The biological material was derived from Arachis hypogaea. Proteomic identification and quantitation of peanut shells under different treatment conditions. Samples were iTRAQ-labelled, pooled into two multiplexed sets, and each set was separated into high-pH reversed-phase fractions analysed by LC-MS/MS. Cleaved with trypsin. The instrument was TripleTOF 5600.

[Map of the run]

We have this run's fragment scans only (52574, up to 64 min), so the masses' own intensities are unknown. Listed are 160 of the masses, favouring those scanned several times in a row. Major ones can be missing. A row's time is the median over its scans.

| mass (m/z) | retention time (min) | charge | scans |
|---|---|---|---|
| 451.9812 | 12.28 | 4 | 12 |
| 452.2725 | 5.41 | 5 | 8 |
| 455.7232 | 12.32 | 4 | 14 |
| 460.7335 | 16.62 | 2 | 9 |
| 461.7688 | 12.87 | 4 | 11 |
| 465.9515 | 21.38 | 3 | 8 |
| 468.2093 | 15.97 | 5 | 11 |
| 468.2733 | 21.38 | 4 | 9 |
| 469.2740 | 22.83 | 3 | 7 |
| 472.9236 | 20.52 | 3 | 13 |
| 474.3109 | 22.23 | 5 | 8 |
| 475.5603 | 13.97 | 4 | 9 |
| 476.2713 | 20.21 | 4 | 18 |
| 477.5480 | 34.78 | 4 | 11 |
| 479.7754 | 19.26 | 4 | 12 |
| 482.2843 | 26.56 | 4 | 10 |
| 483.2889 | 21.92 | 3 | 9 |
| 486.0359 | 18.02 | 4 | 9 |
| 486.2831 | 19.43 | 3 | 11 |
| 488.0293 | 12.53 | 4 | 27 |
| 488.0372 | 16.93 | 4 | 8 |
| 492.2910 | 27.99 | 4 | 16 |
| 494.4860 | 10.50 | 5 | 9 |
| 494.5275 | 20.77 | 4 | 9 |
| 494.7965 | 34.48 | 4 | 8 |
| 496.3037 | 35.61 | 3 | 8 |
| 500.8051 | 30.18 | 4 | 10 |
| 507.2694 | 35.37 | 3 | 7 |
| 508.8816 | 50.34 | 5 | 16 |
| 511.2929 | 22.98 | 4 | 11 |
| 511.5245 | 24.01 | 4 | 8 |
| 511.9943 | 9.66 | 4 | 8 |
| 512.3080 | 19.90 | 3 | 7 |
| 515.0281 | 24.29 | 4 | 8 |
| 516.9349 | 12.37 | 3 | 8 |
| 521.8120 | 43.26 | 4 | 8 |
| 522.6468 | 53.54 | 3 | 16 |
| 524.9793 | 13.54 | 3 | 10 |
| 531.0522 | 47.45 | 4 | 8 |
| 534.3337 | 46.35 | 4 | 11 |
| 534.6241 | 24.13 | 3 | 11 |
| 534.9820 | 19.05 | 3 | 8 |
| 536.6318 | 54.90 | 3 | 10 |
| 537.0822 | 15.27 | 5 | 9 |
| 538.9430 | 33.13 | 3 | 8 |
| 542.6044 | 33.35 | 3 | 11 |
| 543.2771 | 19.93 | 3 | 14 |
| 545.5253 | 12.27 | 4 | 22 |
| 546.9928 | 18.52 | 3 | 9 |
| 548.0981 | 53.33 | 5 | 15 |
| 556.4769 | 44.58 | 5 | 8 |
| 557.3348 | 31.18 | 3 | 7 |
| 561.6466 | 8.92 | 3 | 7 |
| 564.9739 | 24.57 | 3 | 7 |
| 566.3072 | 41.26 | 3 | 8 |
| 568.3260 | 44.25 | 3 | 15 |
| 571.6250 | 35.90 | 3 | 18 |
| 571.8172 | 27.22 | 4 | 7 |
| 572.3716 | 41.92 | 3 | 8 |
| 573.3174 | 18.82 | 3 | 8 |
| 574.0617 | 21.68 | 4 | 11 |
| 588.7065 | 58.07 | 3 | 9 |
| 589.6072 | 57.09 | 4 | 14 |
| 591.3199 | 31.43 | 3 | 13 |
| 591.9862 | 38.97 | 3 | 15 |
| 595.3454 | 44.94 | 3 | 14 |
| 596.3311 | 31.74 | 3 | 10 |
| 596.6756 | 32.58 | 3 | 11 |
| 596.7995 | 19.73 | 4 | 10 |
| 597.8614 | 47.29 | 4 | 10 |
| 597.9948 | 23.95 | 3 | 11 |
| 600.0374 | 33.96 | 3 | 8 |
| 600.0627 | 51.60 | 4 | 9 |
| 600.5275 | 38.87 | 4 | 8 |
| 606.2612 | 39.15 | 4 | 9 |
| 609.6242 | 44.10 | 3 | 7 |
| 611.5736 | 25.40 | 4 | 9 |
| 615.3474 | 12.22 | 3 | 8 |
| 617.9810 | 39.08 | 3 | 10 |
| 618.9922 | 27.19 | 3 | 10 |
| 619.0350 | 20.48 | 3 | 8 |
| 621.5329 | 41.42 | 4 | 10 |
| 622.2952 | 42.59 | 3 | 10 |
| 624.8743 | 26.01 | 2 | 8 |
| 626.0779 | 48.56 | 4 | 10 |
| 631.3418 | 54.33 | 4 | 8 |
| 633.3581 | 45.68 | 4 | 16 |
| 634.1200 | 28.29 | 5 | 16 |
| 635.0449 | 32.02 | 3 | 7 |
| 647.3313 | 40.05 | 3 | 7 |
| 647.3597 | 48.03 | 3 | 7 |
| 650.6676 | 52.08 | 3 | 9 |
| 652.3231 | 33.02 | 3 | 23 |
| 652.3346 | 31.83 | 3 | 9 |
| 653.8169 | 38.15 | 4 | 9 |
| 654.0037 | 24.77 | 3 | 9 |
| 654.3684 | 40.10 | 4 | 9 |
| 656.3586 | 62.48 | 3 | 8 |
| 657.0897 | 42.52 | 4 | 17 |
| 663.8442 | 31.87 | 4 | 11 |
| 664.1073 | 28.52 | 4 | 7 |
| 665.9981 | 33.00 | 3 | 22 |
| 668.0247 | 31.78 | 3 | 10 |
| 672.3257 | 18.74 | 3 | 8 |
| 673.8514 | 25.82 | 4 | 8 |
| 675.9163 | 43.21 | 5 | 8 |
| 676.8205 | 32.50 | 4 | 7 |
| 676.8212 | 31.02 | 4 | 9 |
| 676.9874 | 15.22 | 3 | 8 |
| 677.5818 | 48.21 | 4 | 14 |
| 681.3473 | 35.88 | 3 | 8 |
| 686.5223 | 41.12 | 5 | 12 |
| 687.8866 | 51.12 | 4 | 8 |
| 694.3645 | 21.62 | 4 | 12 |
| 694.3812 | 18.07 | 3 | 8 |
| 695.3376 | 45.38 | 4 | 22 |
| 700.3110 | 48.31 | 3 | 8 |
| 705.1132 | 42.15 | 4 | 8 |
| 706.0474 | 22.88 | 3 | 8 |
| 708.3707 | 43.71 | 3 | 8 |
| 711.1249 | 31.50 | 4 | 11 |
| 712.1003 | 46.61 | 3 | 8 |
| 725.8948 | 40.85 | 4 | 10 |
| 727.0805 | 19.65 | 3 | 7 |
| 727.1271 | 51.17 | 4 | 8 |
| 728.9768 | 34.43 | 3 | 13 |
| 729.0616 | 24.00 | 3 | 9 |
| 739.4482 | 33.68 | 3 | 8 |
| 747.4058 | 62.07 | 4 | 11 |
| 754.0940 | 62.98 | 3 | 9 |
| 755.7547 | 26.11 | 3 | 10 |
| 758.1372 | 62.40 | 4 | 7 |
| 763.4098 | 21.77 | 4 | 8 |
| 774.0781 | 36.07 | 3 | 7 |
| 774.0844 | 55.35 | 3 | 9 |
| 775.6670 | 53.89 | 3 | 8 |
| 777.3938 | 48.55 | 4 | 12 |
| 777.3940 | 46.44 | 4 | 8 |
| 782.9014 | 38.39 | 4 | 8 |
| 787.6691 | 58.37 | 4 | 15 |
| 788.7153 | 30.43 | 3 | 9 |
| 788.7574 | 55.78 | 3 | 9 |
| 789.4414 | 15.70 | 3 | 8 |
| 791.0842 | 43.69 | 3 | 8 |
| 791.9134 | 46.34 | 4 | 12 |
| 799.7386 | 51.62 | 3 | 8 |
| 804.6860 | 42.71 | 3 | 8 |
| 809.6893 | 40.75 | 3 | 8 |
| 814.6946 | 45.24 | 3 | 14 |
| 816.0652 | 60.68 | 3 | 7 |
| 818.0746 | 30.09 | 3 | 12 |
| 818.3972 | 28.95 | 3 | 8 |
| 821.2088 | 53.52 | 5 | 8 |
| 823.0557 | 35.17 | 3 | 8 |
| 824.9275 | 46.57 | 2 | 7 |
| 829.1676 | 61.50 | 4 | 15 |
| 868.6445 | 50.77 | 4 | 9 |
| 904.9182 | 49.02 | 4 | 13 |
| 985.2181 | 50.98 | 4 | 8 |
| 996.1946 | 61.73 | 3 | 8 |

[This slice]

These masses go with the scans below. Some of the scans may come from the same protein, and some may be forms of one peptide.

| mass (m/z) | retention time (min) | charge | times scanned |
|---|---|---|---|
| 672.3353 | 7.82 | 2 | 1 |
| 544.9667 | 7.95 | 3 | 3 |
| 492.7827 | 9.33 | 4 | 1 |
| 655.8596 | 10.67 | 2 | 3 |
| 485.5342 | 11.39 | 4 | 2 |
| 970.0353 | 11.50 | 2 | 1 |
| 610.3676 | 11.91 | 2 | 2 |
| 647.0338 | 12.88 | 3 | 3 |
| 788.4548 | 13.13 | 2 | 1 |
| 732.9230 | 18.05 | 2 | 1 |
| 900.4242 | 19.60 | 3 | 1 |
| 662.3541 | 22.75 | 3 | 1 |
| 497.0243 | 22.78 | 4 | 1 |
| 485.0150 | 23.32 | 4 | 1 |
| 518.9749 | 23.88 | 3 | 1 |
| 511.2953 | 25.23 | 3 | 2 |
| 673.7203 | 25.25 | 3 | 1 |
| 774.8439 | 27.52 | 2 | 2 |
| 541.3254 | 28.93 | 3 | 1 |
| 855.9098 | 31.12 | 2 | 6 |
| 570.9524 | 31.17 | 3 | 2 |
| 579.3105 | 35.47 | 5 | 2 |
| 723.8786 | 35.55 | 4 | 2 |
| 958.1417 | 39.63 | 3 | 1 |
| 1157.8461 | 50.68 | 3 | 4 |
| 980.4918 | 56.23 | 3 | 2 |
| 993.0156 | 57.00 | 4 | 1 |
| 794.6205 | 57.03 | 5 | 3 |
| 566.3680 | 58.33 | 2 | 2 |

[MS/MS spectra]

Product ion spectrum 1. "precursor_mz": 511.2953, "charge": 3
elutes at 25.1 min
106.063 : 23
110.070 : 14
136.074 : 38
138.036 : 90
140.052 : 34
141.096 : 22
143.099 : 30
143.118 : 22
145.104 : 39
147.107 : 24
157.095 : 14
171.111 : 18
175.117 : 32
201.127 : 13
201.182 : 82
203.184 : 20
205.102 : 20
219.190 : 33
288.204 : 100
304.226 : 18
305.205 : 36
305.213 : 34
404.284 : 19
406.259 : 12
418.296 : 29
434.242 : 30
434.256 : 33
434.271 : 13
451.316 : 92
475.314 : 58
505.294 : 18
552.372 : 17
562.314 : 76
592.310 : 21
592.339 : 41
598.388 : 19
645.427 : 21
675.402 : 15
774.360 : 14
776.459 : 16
Best match: unknown

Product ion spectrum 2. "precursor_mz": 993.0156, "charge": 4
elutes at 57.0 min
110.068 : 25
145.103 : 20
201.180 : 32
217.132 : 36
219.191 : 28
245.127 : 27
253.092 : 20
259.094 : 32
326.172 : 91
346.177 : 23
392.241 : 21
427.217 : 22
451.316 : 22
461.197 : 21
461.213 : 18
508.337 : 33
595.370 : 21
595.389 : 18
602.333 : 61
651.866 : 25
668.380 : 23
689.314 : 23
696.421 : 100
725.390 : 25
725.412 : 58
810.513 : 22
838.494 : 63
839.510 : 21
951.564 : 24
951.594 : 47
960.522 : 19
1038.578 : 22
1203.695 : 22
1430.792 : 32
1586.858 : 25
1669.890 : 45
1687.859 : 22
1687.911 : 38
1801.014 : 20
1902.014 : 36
Best match: [+304.2054]-SYLGIIHDVQSSTLTPLDIPFTDLDNITSGK[+304.2054] - highly likely, 90%
From: Peptidase S9 prolyl oligopeptidase catalytic domain-containing protein (Ahy_B01g052354, A0A445APC2)
Matched peaks:
y1 451.316
y2 508.337
y3 595.370
y4 696.421
y7 1038.578
b1 392.241
b3 668.380
b4 725.412
b5 838.494
b6 951.594
b8^2 602.333
b9^2 651.866
b10 1430.792
b15^2 960.522
b28^2 1687.911
b12-H2O 1586.858
b15-H2O 1902.014
internal PF-CO 217.132
internal PF 245.127
internal HD 253.092
internal PLD 326.172
internal PFT 346.177
internal TPLD 427.217
internal PFTDLD 689.314

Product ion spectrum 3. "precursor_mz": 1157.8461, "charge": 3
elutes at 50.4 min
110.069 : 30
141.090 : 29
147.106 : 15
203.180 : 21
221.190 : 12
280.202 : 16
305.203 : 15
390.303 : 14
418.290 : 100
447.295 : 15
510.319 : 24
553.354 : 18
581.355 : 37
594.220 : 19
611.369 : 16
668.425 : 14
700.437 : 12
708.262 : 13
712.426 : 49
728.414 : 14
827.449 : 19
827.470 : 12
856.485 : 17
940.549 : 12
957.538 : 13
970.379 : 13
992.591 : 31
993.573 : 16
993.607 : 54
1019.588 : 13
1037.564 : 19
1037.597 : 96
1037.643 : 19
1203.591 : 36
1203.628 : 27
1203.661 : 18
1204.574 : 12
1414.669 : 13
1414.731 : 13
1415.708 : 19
Best match: not identified

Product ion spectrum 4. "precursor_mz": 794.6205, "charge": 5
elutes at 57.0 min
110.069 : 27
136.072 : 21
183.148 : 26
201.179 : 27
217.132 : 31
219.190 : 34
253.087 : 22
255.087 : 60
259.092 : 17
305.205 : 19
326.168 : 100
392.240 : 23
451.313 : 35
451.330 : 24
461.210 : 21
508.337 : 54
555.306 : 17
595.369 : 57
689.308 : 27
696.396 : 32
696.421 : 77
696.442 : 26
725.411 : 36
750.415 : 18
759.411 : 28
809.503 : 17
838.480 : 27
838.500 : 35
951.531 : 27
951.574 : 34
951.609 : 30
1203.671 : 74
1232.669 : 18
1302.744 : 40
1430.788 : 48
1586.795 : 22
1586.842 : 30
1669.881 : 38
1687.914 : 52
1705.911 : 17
The same neutral mass as scan 2, in a different charge state and at about the same time. Shared peaks include scan 2's b5, b6, b10, b28^2, y1, y2, y3 and y4.
Best match: [+304.2054]-SYLGIIHDVQSSTLTPLDIPFTDLDNITSGK[+304.2054] - almost certain, 99%
From: Peptidase S9 prolyl oligopeptidase catalytic domain-containing protein (Ahy_B01g052354, A0A445APC2)
Matched peaks:
y1 451.313
y2 508.337
y3 595.369
y4 696.421
y5 809.503
b1 392.240
b2 555.306
b4 725.411
b5 838.500
b6 951.574
b8 1203.671
b9 1302.744
b10 1430.788
b11^2 759.411
b13 1705.911
b28^2 1687.914
b11-H2O^2 750.415
b12-H2O 1586.842
b15-H2O^2 951.531
internal PLD 326.168
internal PFTDLD 689.308
imm(H) 110.069

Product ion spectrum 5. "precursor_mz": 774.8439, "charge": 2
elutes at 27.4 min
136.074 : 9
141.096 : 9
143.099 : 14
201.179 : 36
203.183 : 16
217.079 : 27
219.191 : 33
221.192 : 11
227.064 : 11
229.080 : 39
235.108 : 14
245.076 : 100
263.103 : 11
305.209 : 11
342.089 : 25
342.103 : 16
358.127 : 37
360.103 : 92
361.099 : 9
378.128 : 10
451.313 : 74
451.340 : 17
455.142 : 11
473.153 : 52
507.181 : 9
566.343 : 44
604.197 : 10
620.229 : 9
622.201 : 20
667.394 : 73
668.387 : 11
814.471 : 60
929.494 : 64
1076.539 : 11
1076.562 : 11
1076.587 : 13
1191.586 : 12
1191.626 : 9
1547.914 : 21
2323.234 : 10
Best match: [+42.0106]-ADEDFDFTDK[+304.2054] - almost certain, 99%
From: DNA-binding protein (Ahy_A06g025893, A0A444YNC2)
Matched peaks:
y1 451.313
y2 566.343
y3 667.394
y4 814.471
y5 929.494
y6 1076.562
y7 1191.586
b2 229.080
b3 358.127
b4 473.153
b5 620.229
b4-H2O 455.142
internal DF-CO 235.108
internal DE 245.076
internal DF 263.103
internal DED 360.103
internal DFD 378.128

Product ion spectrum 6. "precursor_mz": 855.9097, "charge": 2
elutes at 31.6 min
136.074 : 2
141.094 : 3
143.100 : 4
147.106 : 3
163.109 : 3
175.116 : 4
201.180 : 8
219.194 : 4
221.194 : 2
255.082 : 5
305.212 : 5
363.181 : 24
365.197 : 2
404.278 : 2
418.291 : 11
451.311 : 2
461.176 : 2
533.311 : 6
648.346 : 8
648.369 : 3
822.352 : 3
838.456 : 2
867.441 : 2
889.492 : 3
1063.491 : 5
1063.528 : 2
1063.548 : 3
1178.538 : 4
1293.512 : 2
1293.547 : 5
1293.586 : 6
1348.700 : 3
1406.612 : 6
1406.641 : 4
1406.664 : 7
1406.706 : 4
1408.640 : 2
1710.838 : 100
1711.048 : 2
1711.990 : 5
Best match: [+304.2054]-IDDLQWSADGMR - almost certain, 99%
From: Uncharacterized protein (Ahy_A09g042154, A0A445BEX1)
Matched peaks:
y1 175.116
y3 363.181
y7 822.352
y9 1063.491
y10 1178.538
y11 1293.547
b1 418.291
b3 648.346
b5 889.492
y4-NH3 461.176
prec 1710.838
whole tag 305.212

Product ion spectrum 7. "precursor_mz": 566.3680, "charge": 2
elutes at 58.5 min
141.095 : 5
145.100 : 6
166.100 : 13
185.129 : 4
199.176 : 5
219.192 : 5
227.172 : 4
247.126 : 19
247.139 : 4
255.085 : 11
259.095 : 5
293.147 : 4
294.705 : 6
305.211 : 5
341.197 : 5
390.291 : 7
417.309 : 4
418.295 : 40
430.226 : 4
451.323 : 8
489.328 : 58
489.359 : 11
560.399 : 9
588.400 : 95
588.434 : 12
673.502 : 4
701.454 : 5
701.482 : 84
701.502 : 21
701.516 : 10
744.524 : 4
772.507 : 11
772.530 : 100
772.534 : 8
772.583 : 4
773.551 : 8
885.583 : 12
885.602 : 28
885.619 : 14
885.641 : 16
Best match: [+304.2054]-IAVLALLD - more likely than not, 80%
From: Pentacotripeptide-repeat region of PRORP domain-containing protein (Ahy_B02g060225, A0A445AI57), if the peptide is right
Matched peaks:
y2 247.126
b1 418.295
b2 489.328
b3 588.400
b4 701.482
b5 772.530
b6 885.602
a3 560.399
a5 744.524
internal LA 185.129
internal LL 227.172
whole tag 305.211

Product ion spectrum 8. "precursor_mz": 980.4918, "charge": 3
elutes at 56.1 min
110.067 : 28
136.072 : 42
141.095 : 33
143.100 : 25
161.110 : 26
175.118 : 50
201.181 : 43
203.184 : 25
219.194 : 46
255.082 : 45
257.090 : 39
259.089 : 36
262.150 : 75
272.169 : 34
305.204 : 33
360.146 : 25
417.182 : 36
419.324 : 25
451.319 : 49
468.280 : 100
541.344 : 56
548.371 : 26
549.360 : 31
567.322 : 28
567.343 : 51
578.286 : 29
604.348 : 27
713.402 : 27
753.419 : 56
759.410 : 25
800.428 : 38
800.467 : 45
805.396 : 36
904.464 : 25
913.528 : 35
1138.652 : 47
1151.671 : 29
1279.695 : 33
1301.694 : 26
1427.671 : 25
Best match: [+304.2054]-YVWIDLGAGPFDYGPAISGDGVIPR - highly likely, 90%
From: DUF7906 domain-containing protein (Ahy_A10g047717, A0A445B386)
Matched peaks:
y1 175.118
y2 272.169
y5 541.344
y7 713.402
y8 800.428
y9 913.528
y13 1301.694
b1 468.280
b2 567.343
b3 753.419
b9 1279.695

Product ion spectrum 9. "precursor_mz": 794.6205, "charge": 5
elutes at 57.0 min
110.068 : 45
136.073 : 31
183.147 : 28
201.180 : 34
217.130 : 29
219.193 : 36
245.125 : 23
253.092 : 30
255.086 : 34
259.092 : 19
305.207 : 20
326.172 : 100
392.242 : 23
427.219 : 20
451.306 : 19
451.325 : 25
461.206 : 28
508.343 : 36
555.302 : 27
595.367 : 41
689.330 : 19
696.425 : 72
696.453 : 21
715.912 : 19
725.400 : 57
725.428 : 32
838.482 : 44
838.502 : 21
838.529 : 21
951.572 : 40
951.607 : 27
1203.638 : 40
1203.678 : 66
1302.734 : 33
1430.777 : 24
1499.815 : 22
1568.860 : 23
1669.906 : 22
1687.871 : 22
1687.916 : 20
Same precursor as scan 4 and at about the same time. The peaks in common include that scan's b6, b8, b9, b10, y1, y2, y3 and y4.
Best match: [+304.2054]-SYLGIIHDVQSSTLTPLDIPFTDLDNITSGK[+304.2054] - highly likely, 90%
From: Peptidase S9 prolyl oligopeptidase catalytic domain-containing protein (Ahy_B01g052354, A0A445APC2)
Matched peaks:
y1 451.325
y2 508.343
y3 595.367
y4 696.425
b1 392.242
b2 555.302
b4 725.400
b5 838.502
b6 951.572
b8 1203.678
b9 1302.734
b10 1430.777
b10^2 715.912
b28^2 1687.871
b11-H2O 1499.815
b13-H2O 1687.916
internal PF 245.125
internal HD 253.092
internal PLD 326.172
internal TPLD 427.219
imm(Y) 136.073

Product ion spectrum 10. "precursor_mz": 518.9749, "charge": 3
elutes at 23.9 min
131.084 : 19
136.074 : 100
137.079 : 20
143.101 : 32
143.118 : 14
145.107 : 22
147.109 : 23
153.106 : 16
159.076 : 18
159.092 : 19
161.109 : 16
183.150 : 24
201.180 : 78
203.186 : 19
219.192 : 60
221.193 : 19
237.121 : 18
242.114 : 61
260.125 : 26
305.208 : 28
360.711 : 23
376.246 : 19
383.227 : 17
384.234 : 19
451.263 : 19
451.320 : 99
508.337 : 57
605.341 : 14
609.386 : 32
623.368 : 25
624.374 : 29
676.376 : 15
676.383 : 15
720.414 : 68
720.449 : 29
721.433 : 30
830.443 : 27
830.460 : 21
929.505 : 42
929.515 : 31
Best match: none found

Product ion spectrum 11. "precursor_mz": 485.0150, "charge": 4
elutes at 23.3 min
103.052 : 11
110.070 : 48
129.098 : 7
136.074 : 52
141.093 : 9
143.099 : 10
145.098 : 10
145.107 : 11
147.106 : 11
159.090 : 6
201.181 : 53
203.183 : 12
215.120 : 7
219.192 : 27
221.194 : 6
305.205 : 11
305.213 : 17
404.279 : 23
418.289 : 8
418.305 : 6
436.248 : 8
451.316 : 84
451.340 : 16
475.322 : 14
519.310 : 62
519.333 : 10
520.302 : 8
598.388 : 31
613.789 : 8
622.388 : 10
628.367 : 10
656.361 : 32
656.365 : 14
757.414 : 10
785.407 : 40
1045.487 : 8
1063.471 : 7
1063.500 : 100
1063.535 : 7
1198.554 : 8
Best match: [+304.2054]-VDHEYDYLFK[+304.2054] - almost certain, 99%
From: Ras-related protein (Ahy_A03g011412, A0A445DQN4)
Matched peaks:
y1 451.316
y2 598.388
b1 404.279
b2 519.310
b3 656.365
b4 785.407
b6 1063.500
b7^2 613.789
b6-H2O 1045.487
a3 628.367
a4 757.414
imm(H) 110.070
imm(Y) 136.074
whole tag 305.213

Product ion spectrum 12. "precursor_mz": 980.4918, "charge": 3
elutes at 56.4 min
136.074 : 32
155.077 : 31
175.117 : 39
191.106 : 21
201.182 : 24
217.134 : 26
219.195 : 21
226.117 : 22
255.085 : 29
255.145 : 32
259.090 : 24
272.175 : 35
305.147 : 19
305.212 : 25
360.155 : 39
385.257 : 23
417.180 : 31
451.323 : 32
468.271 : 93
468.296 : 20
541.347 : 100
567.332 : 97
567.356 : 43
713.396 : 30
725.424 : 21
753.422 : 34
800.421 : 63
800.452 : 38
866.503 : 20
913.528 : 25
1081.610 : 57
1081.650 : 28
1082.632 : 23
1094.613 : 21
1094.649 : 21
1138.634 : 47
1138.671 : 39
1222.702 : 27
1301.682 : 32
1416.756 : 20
The same precursor as scan 8 and at about the same time. Shared peaks include that scan's b3, y1, y2, y5, y7, y8, y9 and y13.
Best match: [+304.2054]-YVWIDLGAGPFDYGPAISGDGVIPR - almost certain, 99%
From: DUF7906 domain-containing protein (Ahy_A10g047717, A0A445B386)
Matched peaks:
y1 175.117
y2 272.175
y3 385.257
y5 541.347
y7 713.396
y8 800.421
y9 913.528
y11 1081.610
y12 1138.634
y13 1301.682
b1 468.271
b2 567.356
b3 753.422
b4 866.503
b6 1094.613
y2-NH3 255.145
a3 725.424
internal PFD 360.155
internal GPFD 417.180
imm(Y) 136.074
whole tag 305.212

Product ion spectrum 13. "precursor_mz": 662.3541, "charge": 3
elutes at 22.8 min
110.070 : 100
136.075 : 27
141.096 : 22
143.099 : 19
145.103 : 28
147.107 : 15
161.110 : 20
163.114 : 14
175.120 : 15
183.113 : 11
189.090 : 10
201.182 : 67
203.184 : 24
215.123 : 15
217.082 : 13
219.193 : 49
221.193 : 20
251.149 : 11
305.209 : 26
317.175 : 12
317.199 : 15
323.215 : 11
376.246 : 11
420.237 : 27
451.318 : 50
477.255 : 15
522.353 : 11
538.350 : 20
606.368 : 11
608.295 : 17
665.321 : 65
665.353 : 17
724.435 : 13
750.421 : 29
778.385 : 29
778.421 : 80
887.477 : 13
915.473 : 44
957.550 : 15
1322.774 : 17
Best match: [+304.2054]-DGMGLHLVEDYK[+304.2054] - almost certain, 99%
From: O-fucosyltransferase family protein (Ahy_B07g086834, A0A444YAL0)
Matched peaks:
y1 451.318
b1 420.237
b2 477.255
b3 608.295
b4 665.321
b5 778.421
b6 915.473
internal LH 251.149
imm(H) 110.070
imm(Y) 136.075
whole tag 305.209

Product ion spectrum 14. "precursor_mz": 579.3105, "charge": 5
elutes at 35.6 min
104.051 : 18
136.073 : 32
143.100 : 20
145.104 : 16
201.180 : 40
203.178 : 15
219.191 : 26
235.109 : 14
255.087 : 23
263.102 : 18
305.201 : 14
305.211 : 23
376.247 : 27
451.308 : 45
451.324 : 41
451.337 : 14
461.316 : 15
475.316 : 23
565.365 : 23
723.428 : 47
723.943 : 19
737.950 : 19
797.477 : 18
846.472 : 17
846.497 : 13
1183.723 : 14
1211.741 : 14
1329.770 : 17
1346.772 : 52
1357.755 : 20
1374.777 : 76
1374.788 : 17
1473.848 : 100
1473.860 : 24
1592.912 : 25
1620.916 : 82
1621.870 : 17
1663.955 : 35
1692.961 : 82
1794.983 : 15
Best match: [+304.2054]-RPGRPIETYVFAMFDENNK[+304.2054] - highly likely, 90%
From: glucan endo-1,3-beta-D-glucosidase (Ahy_B06g080309, A0A444YHM1)
Matched peaks:
y1 451.324
y2 565.365
b1 461.316
b9 1374.777
b10 1473.848
b11 1620.916
b12^2 846.472
b9-NH3 1357.755
a11 1592.912
imm(M) 104.051
imm(Y) 136.073
whole tag 305.211

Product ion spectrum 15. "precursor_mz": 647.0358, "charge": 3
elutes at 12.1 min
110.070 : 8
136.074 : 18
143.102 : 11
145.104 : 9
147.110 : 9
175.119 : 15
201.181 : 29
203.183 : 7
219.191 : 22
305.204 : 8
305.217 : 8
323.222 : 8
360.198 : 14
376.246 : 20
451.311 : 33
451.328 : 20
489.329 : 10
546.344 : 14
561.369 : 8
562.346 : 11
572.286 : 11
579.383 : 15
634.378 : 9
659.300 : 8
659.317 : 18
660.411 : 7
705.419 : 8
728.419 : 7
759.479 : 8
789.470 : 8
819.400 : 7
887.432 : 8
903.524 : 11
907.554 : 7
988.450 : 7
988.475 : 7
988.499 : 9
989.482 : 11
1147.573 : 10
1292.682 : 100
Best match: [+304.2054]-AIGVGGGSETNLQK[+304.2054] - almost certain, 99%
From: Glycosyltransferase (Ahy_B05g077196, A0A444Z4G9)
Matched peaks:
y1 451.311
y2 579.383
y5 907.554
b1 376.246
b2 489.329
b6 759.479
b8 903.524
y2-H2O 561.369
y2-NH3 562.346
y4-NH3 789.470

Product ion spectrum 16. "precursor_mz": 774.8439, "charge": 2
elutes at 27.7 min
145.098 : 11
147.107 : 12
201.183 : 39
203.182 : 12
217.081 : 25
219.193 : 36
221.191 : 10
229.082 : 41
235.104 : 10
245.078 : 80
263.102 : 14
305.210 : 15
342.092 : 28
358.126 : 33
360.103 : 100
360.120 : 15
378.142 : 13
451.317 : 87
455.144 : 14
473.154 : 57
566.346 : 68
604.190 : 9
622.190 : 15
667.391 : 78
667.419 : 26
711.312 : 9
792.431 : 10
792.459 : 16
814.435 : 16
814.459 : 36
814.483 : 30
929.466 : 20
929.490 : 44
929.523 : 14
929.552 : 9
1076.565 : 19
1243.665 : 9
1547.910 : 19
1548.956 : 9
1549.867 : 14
Same precursor as scan 5 and at about the same time. Shared peaks include scan 5's b3, b4, y1, y2, y3, y4, y5 and y6.
Best match: [+42.0106]-ADEDFDFTDK[+304.2054] - almost certain, 99%
From: DNA-binding protein (Ahy_A06g025893, A0A444YNC2)
Matched peaks:
y1 451.317
y2 566.346
y3 667.391
y4 814.459
y5 929.490
y6 1076.565
b2 229.082
b3 358.126
b4 473.154
b4-H2O 455.144
internal TD 217.081
internal DE 245.078
internal DF 263.102
internal DED-H2O 342.092
internal DED 360.103

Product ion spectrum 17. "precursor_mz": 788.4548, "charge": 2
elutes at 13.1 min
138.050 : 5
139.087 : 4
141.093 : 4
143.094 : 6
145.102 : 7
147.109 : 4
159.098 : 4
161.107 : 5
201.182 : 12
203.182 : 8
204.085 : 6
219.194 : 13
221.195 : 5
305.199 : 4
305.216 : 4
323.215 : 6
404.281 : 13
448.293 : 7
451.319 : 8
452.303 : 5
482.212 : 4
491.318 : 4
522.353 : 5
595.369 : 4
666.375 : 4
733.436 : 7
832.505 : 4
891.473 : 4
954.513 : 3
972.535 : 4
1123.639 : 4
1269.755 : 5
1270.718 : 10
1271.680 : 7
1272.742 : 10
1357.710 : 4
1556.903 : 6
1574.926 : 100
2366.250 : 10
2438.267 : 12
Best match: [+304.2054]-VSIEGTAYK[+304.2054] - more likely than not, 80%
From: Lipocalin/cytosolic fatty-acid binding domain-containing protein (Ahy_B01g055214, A0A445AVM3), if the peptide is right
Matched peaks:
y1 451.319
y6 972.535
b1 404.281
b2 491.318
b4 733.436
y6-H2O 954.513

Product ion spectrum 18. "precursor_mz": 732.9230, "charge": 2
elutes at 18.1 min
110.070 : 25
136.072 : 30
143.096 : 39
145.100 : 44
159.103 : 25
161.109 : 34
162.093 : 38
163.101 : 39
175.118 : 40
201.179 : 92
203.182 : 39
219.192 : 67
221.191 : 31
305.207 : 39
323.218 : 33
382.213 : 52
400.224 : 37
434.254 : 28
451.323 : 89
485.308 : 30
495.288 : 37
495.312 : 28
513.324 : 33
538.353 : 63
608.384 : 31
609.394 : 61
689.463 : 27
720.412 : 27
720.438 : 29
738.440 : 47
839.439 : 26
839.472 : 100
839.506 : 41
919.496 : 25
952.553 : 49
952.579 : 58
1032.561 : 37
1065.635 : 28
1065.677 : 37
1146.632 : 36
Best match: TAGGLLLTEASK[+304.2054] - almost certain, 99%
From: 20 kDa chaperonin, chloroplastic (Ahy_B03g065281, A0A445A189)
Matched peaks:
y1 451.323
y2 538.353
y3 609.394
y4 738.440
y5 839.472
y6 952.553
y7 1065.635
b5 400.224
y4-H2O 720.412
b5-H2O 382.213
b6-H2O 495.288
b7-H2O 608.384
a2 145.100

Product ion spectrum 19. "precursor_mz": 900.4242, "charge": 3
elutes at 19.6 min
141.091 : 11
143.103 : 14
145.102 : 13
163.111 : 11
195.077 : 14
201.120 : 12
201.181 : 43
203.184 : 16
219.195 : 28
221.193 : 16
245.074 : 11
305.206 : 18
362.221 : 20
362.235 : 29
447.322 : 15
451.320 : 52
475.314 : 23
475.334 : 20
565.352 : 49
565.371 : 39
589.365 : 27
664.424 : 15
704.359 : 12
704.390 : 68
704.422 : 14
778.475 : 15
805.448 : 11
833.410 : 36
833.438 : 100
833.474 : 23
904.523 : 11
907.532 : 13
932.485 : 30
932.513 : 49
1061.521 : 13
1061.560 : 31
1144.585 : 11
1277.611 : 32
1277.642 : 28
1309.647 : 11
Best match: [+304.2054]-GINDEVETDLGDDDENVNK[+304.2054] - almost certain, 99%
From: Pentacotripeptide-repeat region of PRORP domain-containing protein (Ahy_B02g060225, A0A445AI57)
Matched peaks:
y1 451.320
y2 565.352
y3 664.424
y4 778.475
y5 907.532
b1 362.235
b2 475.314
b3 589.365
b4 704.390
b5 833.438
b6 932.485
b7 1061.560
b9 1277.611
b8-H2O 1144.585
a2 447.322

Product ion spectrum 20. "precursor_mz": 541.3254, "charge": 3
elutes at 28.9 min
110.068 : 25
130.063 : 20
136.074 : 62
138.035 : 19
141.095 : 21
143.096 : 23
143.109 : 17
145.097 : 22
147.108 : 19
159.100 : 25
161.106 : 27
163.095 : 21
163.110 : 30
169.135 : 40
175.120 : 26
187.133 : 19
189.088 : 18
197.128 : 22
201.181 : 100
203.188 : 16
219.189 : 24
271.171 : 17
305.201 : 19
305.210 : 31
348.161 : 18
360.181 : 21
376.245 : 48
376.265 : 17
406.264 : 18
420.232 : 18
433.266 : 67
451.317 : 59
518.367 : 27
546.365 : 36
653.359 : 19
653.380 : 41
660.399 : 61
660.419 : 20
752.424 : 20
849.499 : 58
Best match: [+304.2054]-AGLNLPVYTTIR - almost certain, 99%
From: DRBM domain-containing protein (Ahy_A06g027461, A0A445CNR2)
Matched peaks:
y1 175.120
y5 653.359
y6 752.424
y7 849.499
b1 376.245
b2 433.266
b3 546.365
b4 660.399
a3 518.367
imm(Y) 136.074
whole tag 305.210

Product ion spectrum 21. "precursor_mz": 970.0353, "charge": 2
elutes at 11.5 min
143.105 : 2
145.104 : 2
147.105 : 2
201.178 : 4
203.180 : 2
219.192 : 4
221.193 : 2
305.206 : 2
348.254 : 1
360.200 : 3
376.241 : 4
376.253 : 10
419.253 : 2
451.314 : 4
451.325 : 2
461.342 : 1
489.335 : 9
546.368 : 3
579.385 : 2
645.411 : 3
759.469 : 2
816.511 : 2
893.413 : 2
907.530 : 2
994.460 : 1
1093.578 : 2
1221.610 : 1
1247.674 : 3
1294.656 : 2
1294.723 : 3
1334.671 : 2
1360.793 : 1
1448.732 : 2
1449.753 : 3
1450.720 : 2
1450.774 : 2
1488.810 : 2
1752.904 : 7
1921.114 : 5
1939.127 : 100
The same neutral mass as scan 15, at another charge. Shared peaks include that scan's b1, b2, b6, y1 and y2.
Best match: [+304.2054]-AIGVGGGSETNLQK[+304.2054] - highly likely, 90%
From: Glycosyltransferase (Ahy_B05g077196, A0A444Z4G9)
Matched peaks:
y1 451.314
y2 579.385
y10 1294.723
y12 1450.774
b1 376.253
b2 489.335
b3 546.368
b6 759.469
b11 1247.674
b13 1488.810
a1 348.254
a2 461.342
prec 1939.127

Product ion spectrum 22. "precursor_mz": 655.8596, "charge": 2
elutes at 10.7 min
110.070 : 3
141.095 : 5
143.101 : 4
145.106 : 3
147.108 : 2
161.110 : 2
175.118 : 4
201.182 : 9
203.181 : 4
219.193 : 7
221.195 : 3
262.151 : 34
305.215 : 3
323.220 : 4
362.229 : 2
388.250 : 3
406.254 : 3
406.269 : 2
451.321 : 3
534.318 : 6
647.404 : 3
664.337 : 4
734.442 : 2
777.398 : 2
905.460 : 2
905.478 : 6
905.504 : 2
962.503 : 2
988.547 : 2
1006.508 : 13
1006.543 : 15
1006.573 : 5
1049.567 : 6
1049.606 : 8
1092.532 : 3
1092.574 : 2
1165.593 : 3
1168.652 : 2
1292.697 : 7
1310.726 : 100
Best match: [+304.2054]-TGAISLSDSR - almost certain, 99%
From: Anthocyanin 5-aromatic acyltransferase (Ahy_Scaffold8g108339, A0A444WMY2)
Matched peaks:
y1 175.118
y2 262.151
y6 664.337
y7 777.398
y9 905.460
b1 406.254
b3 534.318
b4 647.404
b5 734.442
b8 1049.567

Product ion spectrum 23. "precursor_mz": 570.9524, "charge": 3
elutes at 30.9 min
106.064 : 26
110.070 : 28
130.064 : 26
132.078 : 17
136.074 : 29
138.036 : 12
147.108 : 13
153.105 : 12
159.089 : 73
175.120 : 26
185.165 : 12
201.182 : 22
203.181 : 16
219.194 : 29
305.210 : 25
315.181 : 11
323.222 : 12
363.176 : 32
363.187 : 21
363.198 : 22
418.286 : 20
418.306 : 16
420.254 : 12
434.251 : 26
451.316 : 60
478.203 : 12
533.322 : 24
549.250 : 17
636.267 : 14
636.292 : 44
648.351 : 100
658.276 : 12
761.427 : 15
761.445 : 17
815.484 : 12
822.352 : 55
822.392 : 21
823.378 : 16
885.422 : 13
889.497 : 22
The same neutral mass as scan 6, in a different charge state. Recurring here: that scan's b3, b5, y1, y3 and y7.
Best match: [+304.2054]-IDDLQWSADGMR - almost certain, 99%
From: Uncharacterized protein (Ahy_A09g042154, A0A445BEX1)
Matched peaks:
y1 175.120
y3 363.176
y4 478.203
y5 549.250
y6 636.267
y7 822.352
b2 533.322
b3 648.351
b4 761.427
b5 889.497
whole tag 305.210

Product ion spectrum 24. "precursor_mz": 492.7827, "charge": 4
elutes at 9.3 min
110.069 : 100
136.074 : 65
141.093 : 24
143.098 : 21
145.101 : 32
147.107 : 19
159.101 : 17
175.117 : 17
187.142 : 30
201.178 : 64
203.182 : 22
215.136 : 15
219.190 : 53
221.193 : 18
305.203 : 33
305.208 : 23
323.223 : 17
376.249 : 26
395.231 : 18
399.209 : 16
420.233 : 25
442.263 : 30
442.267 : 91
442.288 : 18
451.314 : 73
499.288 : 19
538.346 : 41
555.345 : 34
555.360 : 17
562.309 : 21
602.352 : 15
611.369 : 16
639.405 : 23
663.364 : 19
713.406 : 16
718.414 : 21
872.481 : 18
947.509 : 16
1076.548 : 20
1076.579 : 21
Best match: [+304.2054]-HLYATGEVGPTSK[+304.2054] - almost certain, 99%
From: Isochorismatase-like domain-containing protein (Ahy_B09g094918, A0A444XCK0)
Matched peaks:
y1 451.314
y2 538.346
y3 639.405
b1 442.267
b2 555.360
b3 718.414
b4^2 395.231
b6 947.509
b7 1076.579
b5-H2O 872.481
imm(H) 110.069
imm(Y) 136.074
whole tag 305.208

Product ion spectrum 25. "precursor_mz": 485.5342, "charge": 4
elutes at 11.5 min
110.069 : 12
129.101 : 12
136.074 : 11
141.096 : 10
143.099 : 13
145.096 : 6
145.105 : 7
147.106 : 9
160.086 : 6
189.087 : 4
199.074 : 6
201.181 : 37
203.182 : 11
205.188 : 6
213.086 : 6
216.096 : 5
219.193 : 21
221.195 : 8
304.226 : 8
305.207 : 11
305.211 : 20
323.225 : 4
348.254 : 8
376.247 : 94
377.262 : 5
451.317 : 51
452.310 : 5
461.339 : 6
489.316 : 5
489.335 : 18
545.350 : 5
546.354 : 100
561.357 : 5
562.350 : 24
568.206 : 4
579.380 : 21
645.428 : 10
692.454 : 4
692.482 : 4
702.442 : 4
Same neutral mass as scan 15, at another charge. The peaks in common include scan 15's b1, b2, y1 and y2.
Best match: [+304.2054]-AIGVGGGSETNLQK[+304.2054] - almost certain, 99%
From: Glycosyltransferase (Ahy_B05g077196, A0A444Z4G9)
Matched peaks:
y1 451.317
y2 579.380
y3 692.454
b1 376.247
b2 489.335
b3 546.354
b4 645.428
b5 702.442
y2-NH3 562.350
a1 348.254
a2 461.339
internal TN 216.096
whole tag 305.211

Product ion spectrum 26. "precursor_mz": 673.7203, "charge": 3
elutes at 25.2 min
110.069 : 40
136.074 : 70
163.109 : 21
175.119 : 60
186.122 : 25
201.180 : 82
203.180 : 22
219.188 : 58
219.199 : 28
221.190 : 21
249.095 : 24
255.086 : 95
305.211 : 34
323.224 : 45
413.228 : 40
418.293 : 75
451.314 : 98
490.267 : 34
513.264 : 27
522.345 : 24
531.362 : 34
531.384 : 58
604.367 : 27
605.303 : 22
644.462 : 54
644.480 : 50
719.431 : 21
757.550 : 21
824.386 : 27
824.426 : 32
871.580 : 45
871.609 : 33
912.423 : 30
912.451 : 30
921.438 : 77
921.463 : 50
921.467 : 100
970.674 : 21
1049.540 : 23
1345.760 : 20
Best match: [+304.2054]-IILINVQPPQADHTR - almost certain, 99%
From: UspA domain-containing protein (Ahy_A07g032222, A0A445C6I5)
Matched peaks:
y1 175.119
y3 413.228
y7 824.386
y8 921.463
b1 418.293
b2 531.384
b3 644.462
b4 757.550
b5 871.580
b6 970.674
imm(H) 110.069
whole tag 305.211

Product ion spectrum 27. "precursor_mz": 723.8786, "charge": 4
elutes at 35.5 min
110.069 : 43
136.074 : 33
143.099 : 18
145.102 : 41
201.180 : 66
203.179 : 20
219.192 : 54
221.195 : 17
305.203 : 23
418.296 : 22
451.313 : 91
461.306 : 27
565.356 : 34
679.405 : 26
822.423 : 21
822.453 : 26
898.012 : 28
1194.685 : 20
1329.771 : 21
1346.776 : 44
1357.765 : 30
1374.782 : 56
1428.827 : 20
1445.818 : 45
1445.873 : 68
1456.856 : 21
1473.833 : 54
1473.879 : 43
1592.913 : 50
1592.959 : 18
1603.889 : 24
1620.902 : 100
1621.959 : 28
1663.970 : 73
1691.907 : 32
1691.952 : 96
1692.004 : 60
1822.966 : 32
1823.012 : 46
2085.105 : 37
Same neutral mass as scan 14, at another charge and at about the same time. The peaks in common include scan 14's b1, b9, b10, b11, y1 and y2.
Best match: [+304.2054]-RPGRPIETYVFAMFDENNK[+304.2054] - almost certain, 99%
From: glucan endo-1,3-beta-D-glucosidase (Ahy_B06g080309, A0A444YHM1)
Matched peaks:
y1 451.313
y2 565.356
y3 679.405
b1 461.306
b9 1374.782
b10 1473.833
b11 1620.902
b12 1691.952
b13 1823.012
b15 2085.105
b8-NH3 1194.685
b9-NH3 1357.765
b11-NH3 1603.889
a9 1346.776
a11 1592.913
imm(Y) 136.074

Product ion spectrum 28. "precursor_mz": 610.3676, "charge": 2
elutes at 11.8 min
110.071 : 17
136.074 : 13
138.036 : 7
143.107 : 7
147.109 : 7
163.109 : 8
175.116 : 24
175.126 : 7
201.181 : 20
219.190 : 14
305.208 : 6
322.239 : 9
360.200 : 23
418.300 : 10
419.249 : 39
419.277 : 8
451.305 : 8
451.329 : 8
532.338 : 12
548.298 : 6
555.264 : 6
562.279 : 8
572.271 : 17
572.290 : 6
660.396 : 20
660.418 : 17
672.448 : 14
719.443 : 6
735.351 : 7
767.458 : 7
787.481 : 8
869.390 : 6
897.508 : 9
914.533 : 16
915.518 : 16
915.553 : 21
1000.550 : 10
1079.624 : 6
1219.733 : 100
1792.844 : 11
Best match: [+304.2054]-QDTIVAIR - highly likely, 90%
From: Galactokinase (Ahy_B01g055503, A0A445AWB8)
Matched peaks:
y1 175.116
y6 672.448
y7 787.481
b2 548.298
b6-H2O 914.533
b6-NH3 915.518
prec 1219.733

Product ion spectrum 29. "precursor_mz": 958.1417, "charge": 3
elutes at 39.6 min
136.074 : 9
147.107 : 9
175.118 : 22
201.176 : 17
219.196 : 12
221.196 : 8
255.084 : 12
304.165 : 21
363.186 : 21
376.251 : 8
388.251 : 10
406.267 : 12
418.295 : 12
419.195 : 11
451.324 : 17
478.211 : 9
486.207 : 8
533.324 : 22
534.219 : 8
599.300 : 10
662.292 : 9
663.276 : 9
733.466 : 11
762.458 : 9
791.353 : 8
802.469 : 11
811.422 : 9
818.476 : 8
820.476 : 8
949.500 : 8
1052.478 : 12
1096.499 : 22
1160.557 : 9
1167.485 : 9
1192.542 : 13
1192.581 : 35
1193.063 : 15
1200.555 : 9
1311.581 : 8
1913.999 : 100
Best match: unidentified

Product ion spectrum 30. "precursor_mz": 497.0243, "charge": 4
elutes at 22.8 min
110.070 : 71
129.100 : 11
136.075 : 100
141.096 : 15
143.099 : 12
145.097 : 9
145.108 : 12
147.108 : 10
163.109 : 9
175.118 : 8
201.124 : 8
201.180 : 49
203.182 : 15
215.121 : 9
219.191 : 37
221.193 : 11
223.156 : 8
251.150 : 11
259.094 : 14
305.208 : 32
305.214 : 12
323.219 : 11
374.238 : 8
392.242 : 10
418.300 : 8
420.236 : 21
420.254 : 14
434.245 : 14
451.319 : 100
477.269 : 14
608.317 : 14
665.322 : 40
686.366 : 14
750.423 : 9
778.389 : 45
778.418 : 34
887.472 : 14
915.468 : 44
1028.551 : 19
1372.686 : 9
The same neutral mass as scan 13, at another charge and at about the same time. Recurring here: that scan's b1, b4, b5, b6 and y1.
Best match: [+304.2054]-DGMGLHLVEDYK[+304.2054] - almost certain, 99%
From: O-fucosyltransferase family protein (Ahy_B07g086834, A0A444YAL0)
Matched peaks:
y1 451.319
b1 420.236
b2 477.269
b4 665.322
b5 778.418
b6 915.468
b7 1028.551
a1 392.242
a6 887.472
internal LH-CO 223.156
internal LH 251.150
imm(H) 110.070
imm(Y) 136.075
whole tag 305.214

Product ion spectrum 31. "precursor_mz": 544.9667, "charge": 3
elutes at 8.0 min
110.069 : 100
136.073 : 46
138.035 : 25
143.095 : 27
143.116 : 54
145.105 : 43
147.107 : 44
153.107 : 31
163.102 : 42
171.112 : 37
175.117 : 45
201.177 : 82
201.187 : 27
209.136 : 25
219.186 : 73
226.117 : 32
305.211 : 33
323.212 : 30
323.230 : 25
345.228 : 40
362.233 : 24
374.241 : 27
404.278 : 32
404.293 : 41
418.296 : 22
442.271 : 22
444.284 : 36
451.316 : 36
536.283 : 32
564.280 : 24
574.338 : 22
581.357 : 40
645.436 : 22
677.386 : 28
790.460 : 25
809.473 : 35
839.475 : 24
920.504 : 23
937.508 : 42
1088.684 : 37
Best match: [+304.2054]-SGLADAQAAAARAR - less likely, 30%
Matched peaks:
y1 175.117
y11^2 536.283
whole tag 305.211

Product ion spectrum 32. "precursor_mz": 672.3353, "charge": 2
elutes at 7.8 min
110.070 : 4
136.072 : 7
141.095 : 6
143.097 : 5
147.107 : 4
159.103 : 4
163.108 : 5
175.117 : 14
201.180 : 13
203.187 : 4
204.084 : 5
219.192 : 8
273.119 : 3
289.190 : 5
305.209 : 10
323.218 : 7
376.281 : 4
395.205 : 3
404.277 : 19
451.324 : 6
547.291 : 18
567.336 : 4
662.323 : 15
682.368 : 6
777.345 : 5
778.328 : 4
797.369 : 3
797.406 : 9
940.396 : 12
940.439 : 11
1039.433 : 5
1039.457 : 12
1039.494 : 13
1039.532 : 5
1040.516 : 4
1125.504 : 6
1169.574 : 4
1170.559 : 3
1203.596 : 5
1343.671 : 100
Best match: [+304.2054]-VYDDGTVDR - almost certain, 99%
From: Alpha/beta hydrolase fold-3 domain-containing protein (Ahy_A06g030031, A0A445CUY6)
Matched peaks:
y1 175.117
y5 547.291
y6 662.323
y7 777.345
y8 940.396
b1 404.277
b2 567.336
b3 682.368
b4 797.406
b8 1169.574
y2-NH3 273.119
a1 376.281
prec 1343.671

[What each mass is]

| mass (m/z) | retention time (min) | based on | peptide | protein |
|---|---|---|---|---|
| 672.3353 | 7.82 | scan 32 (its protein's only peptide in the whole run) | [+304.2054]-VYDDGTVDR | Alpha/beta hydrolase fold-3 domain-containing protein (A0A445CUY6) (rests on one peptide) |
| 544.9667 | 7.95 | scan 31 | [+304.2054]-SGLADAQAAAARAR (only a guess) | - |
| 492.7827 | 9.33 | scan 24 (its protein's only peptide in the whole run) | [+304.2054]-HLYATGEVGPTSK[+304.2054] | Isochorismatase-like domain-containing protein (A0A444XCK0) (rests on one peptide) |
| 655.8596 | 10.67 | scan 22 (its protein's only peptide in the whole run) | [+304.2054]-TGAISLSDSR | Anthocyanin 5-aromatic acyltransferase (A0A444WMY2) (rests on one peptide) |
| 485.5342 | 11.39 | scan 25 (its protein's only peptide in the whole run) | [+304.2054]-AIGVGGGSETNLQK[+304.2054] | Glycosyltransferase (A0A444Z4G9) (rests on one peptide) |
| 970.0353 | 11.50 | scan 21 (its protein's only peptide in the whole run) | [+304.2054]-AIGVGGGSETNLQK[+304.2054] | Glycosyltransferase (A0A444Z4G9) (rests on one peptide) |
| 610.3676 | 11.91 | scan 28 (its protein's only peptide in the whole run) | [+304.2054]-QDTIVAIR | Galactokinase (A0A445AWB8) (rests on one peptide) |
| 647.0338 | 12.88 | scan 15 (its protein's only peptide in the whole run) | [+304.2054]-AIGVGGGSETNLQK[+304.2054] | Glycosyltransferase (A0A444Z4G9) (rests on one peptide) |
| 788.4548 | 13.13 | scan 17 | [+304.2054]-VSIEGTAYK[+304.2054] (uncertain) | Lipocalin/cytosolic fatty-acid binding domain-containing protein (A0A445AVM3), if the peptide is right |
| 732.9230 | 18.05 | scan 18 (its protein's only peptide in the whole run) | TAGGLLLTEASK[+304.2054] | 20 kDa chaperonin, chloroplastic (A0A445A189) (rests on one peptide) |
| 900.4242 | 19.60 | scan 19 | [+304.2054]-GINDEVETDLGDDDENVNK[+304.2054] | Pentacotripeptide-repeat region of PRORP domain-containing protein (A0A445AI57) |
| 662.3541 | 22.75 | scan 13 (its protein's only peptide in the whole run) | [+304.2054]-DGMGLHLVEDYK[+304.2054] | O-fucosyltransferase family protein (A0A444YAL0) (rests on one peptide) |
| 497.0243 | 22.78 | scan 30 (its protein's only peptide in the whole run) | [+304.2054]-DGMGLHLVEDYK[+304.2054] | O-fucosyltransferase family protein (A0A444YAL0) (rests on one peptide) |
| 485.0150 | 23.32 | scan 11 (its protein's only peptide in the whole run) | [+304.2054]-VDHEYDYLFK[+304.2054] | Ras-related protein (A0A445DQN4) (rests on one peptide) |
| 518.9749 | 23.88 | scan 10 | unknown | - |
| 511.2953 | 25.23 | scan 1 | unknown | - |
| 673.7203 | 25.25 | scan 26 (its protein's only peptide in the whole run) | [+304.2054]-IILINVQPPQADHTR | UspA domain-containing protein (A0A445C6I5) (rests on one peptide) |
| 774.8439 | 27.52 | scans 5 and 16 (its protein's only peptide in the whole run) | [+42.0106]-ADEDFDFTDK[+304.2054] | DNA-binding protein (A0A444YNC2) (rests on one peptide) |
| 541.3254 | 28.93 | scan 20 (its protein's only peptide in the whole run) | [+304.2054]-AGLNLPVYTTIR | DRBM domain-containing protein (A0A445CNR2) (rests on one peptide) |
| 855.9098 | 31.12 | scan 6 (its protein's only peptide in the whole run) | [+304.2054]-IDDLQWSADGMR | Uncharacterized protein (A0A445BEX1) (rests on one peptide) |
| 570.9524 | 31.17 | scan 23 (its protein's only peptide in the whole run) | [+304.2054]-IDDLQWSADGMR | Uncharacterized protein (A0A445BEX1) (rests on one peptide) |
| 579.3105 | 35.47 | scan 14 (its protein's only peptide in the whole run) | [+304.2054]-RPGRPIETYVFAMFDENNK[+304.2054] | glucan endo-1,3-beta-D-glucosidase (A0A444YHM1) (rests on one peptide) |
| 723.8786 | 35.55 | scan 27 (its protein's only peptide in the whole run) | [+304.2054]-RPGRPIETYVFAMFDENNK[+304.2054] | glucan endo-1,3-beta-D-glucosidase (A0A444YHM1) (rests on one peptide) |
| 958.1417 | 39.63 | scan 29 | unknown | - |
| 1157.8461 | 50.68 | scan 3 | unknown | - |
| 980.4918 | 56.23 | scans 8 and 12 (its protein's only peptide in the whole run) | [+304.2054]-YVWIDLGAGPFDYGPAISGDGVIPR | DUF7906 domain-containing protein (A0A445B386) (rests on one peptide) |
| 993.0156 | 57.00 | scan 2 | [+304.2054]-SYLGIIHDVQSSTLTPLDIPFTDLDNITSGK[+304.2054] | Peptidase S9 prolyl oligopeptidase catalytic domain-containing protein (A0A445APC2) |
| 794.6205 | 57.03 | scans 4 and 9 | [+304.2054]-SYLGIIHDVQSSTLTPLDIPFTDLDNITSGK[+304.2054] | Peptidase S9 prolyl oligopeptidase catalytic domain-containing protein (A0A445APC2) |
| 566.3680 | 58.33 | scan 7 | [+304.2054]-IAVLALLD (uncertain) | Pentacotripeptide-repeat region of PRORP domain-containing protein (A0A445AI57), if the peptide is right |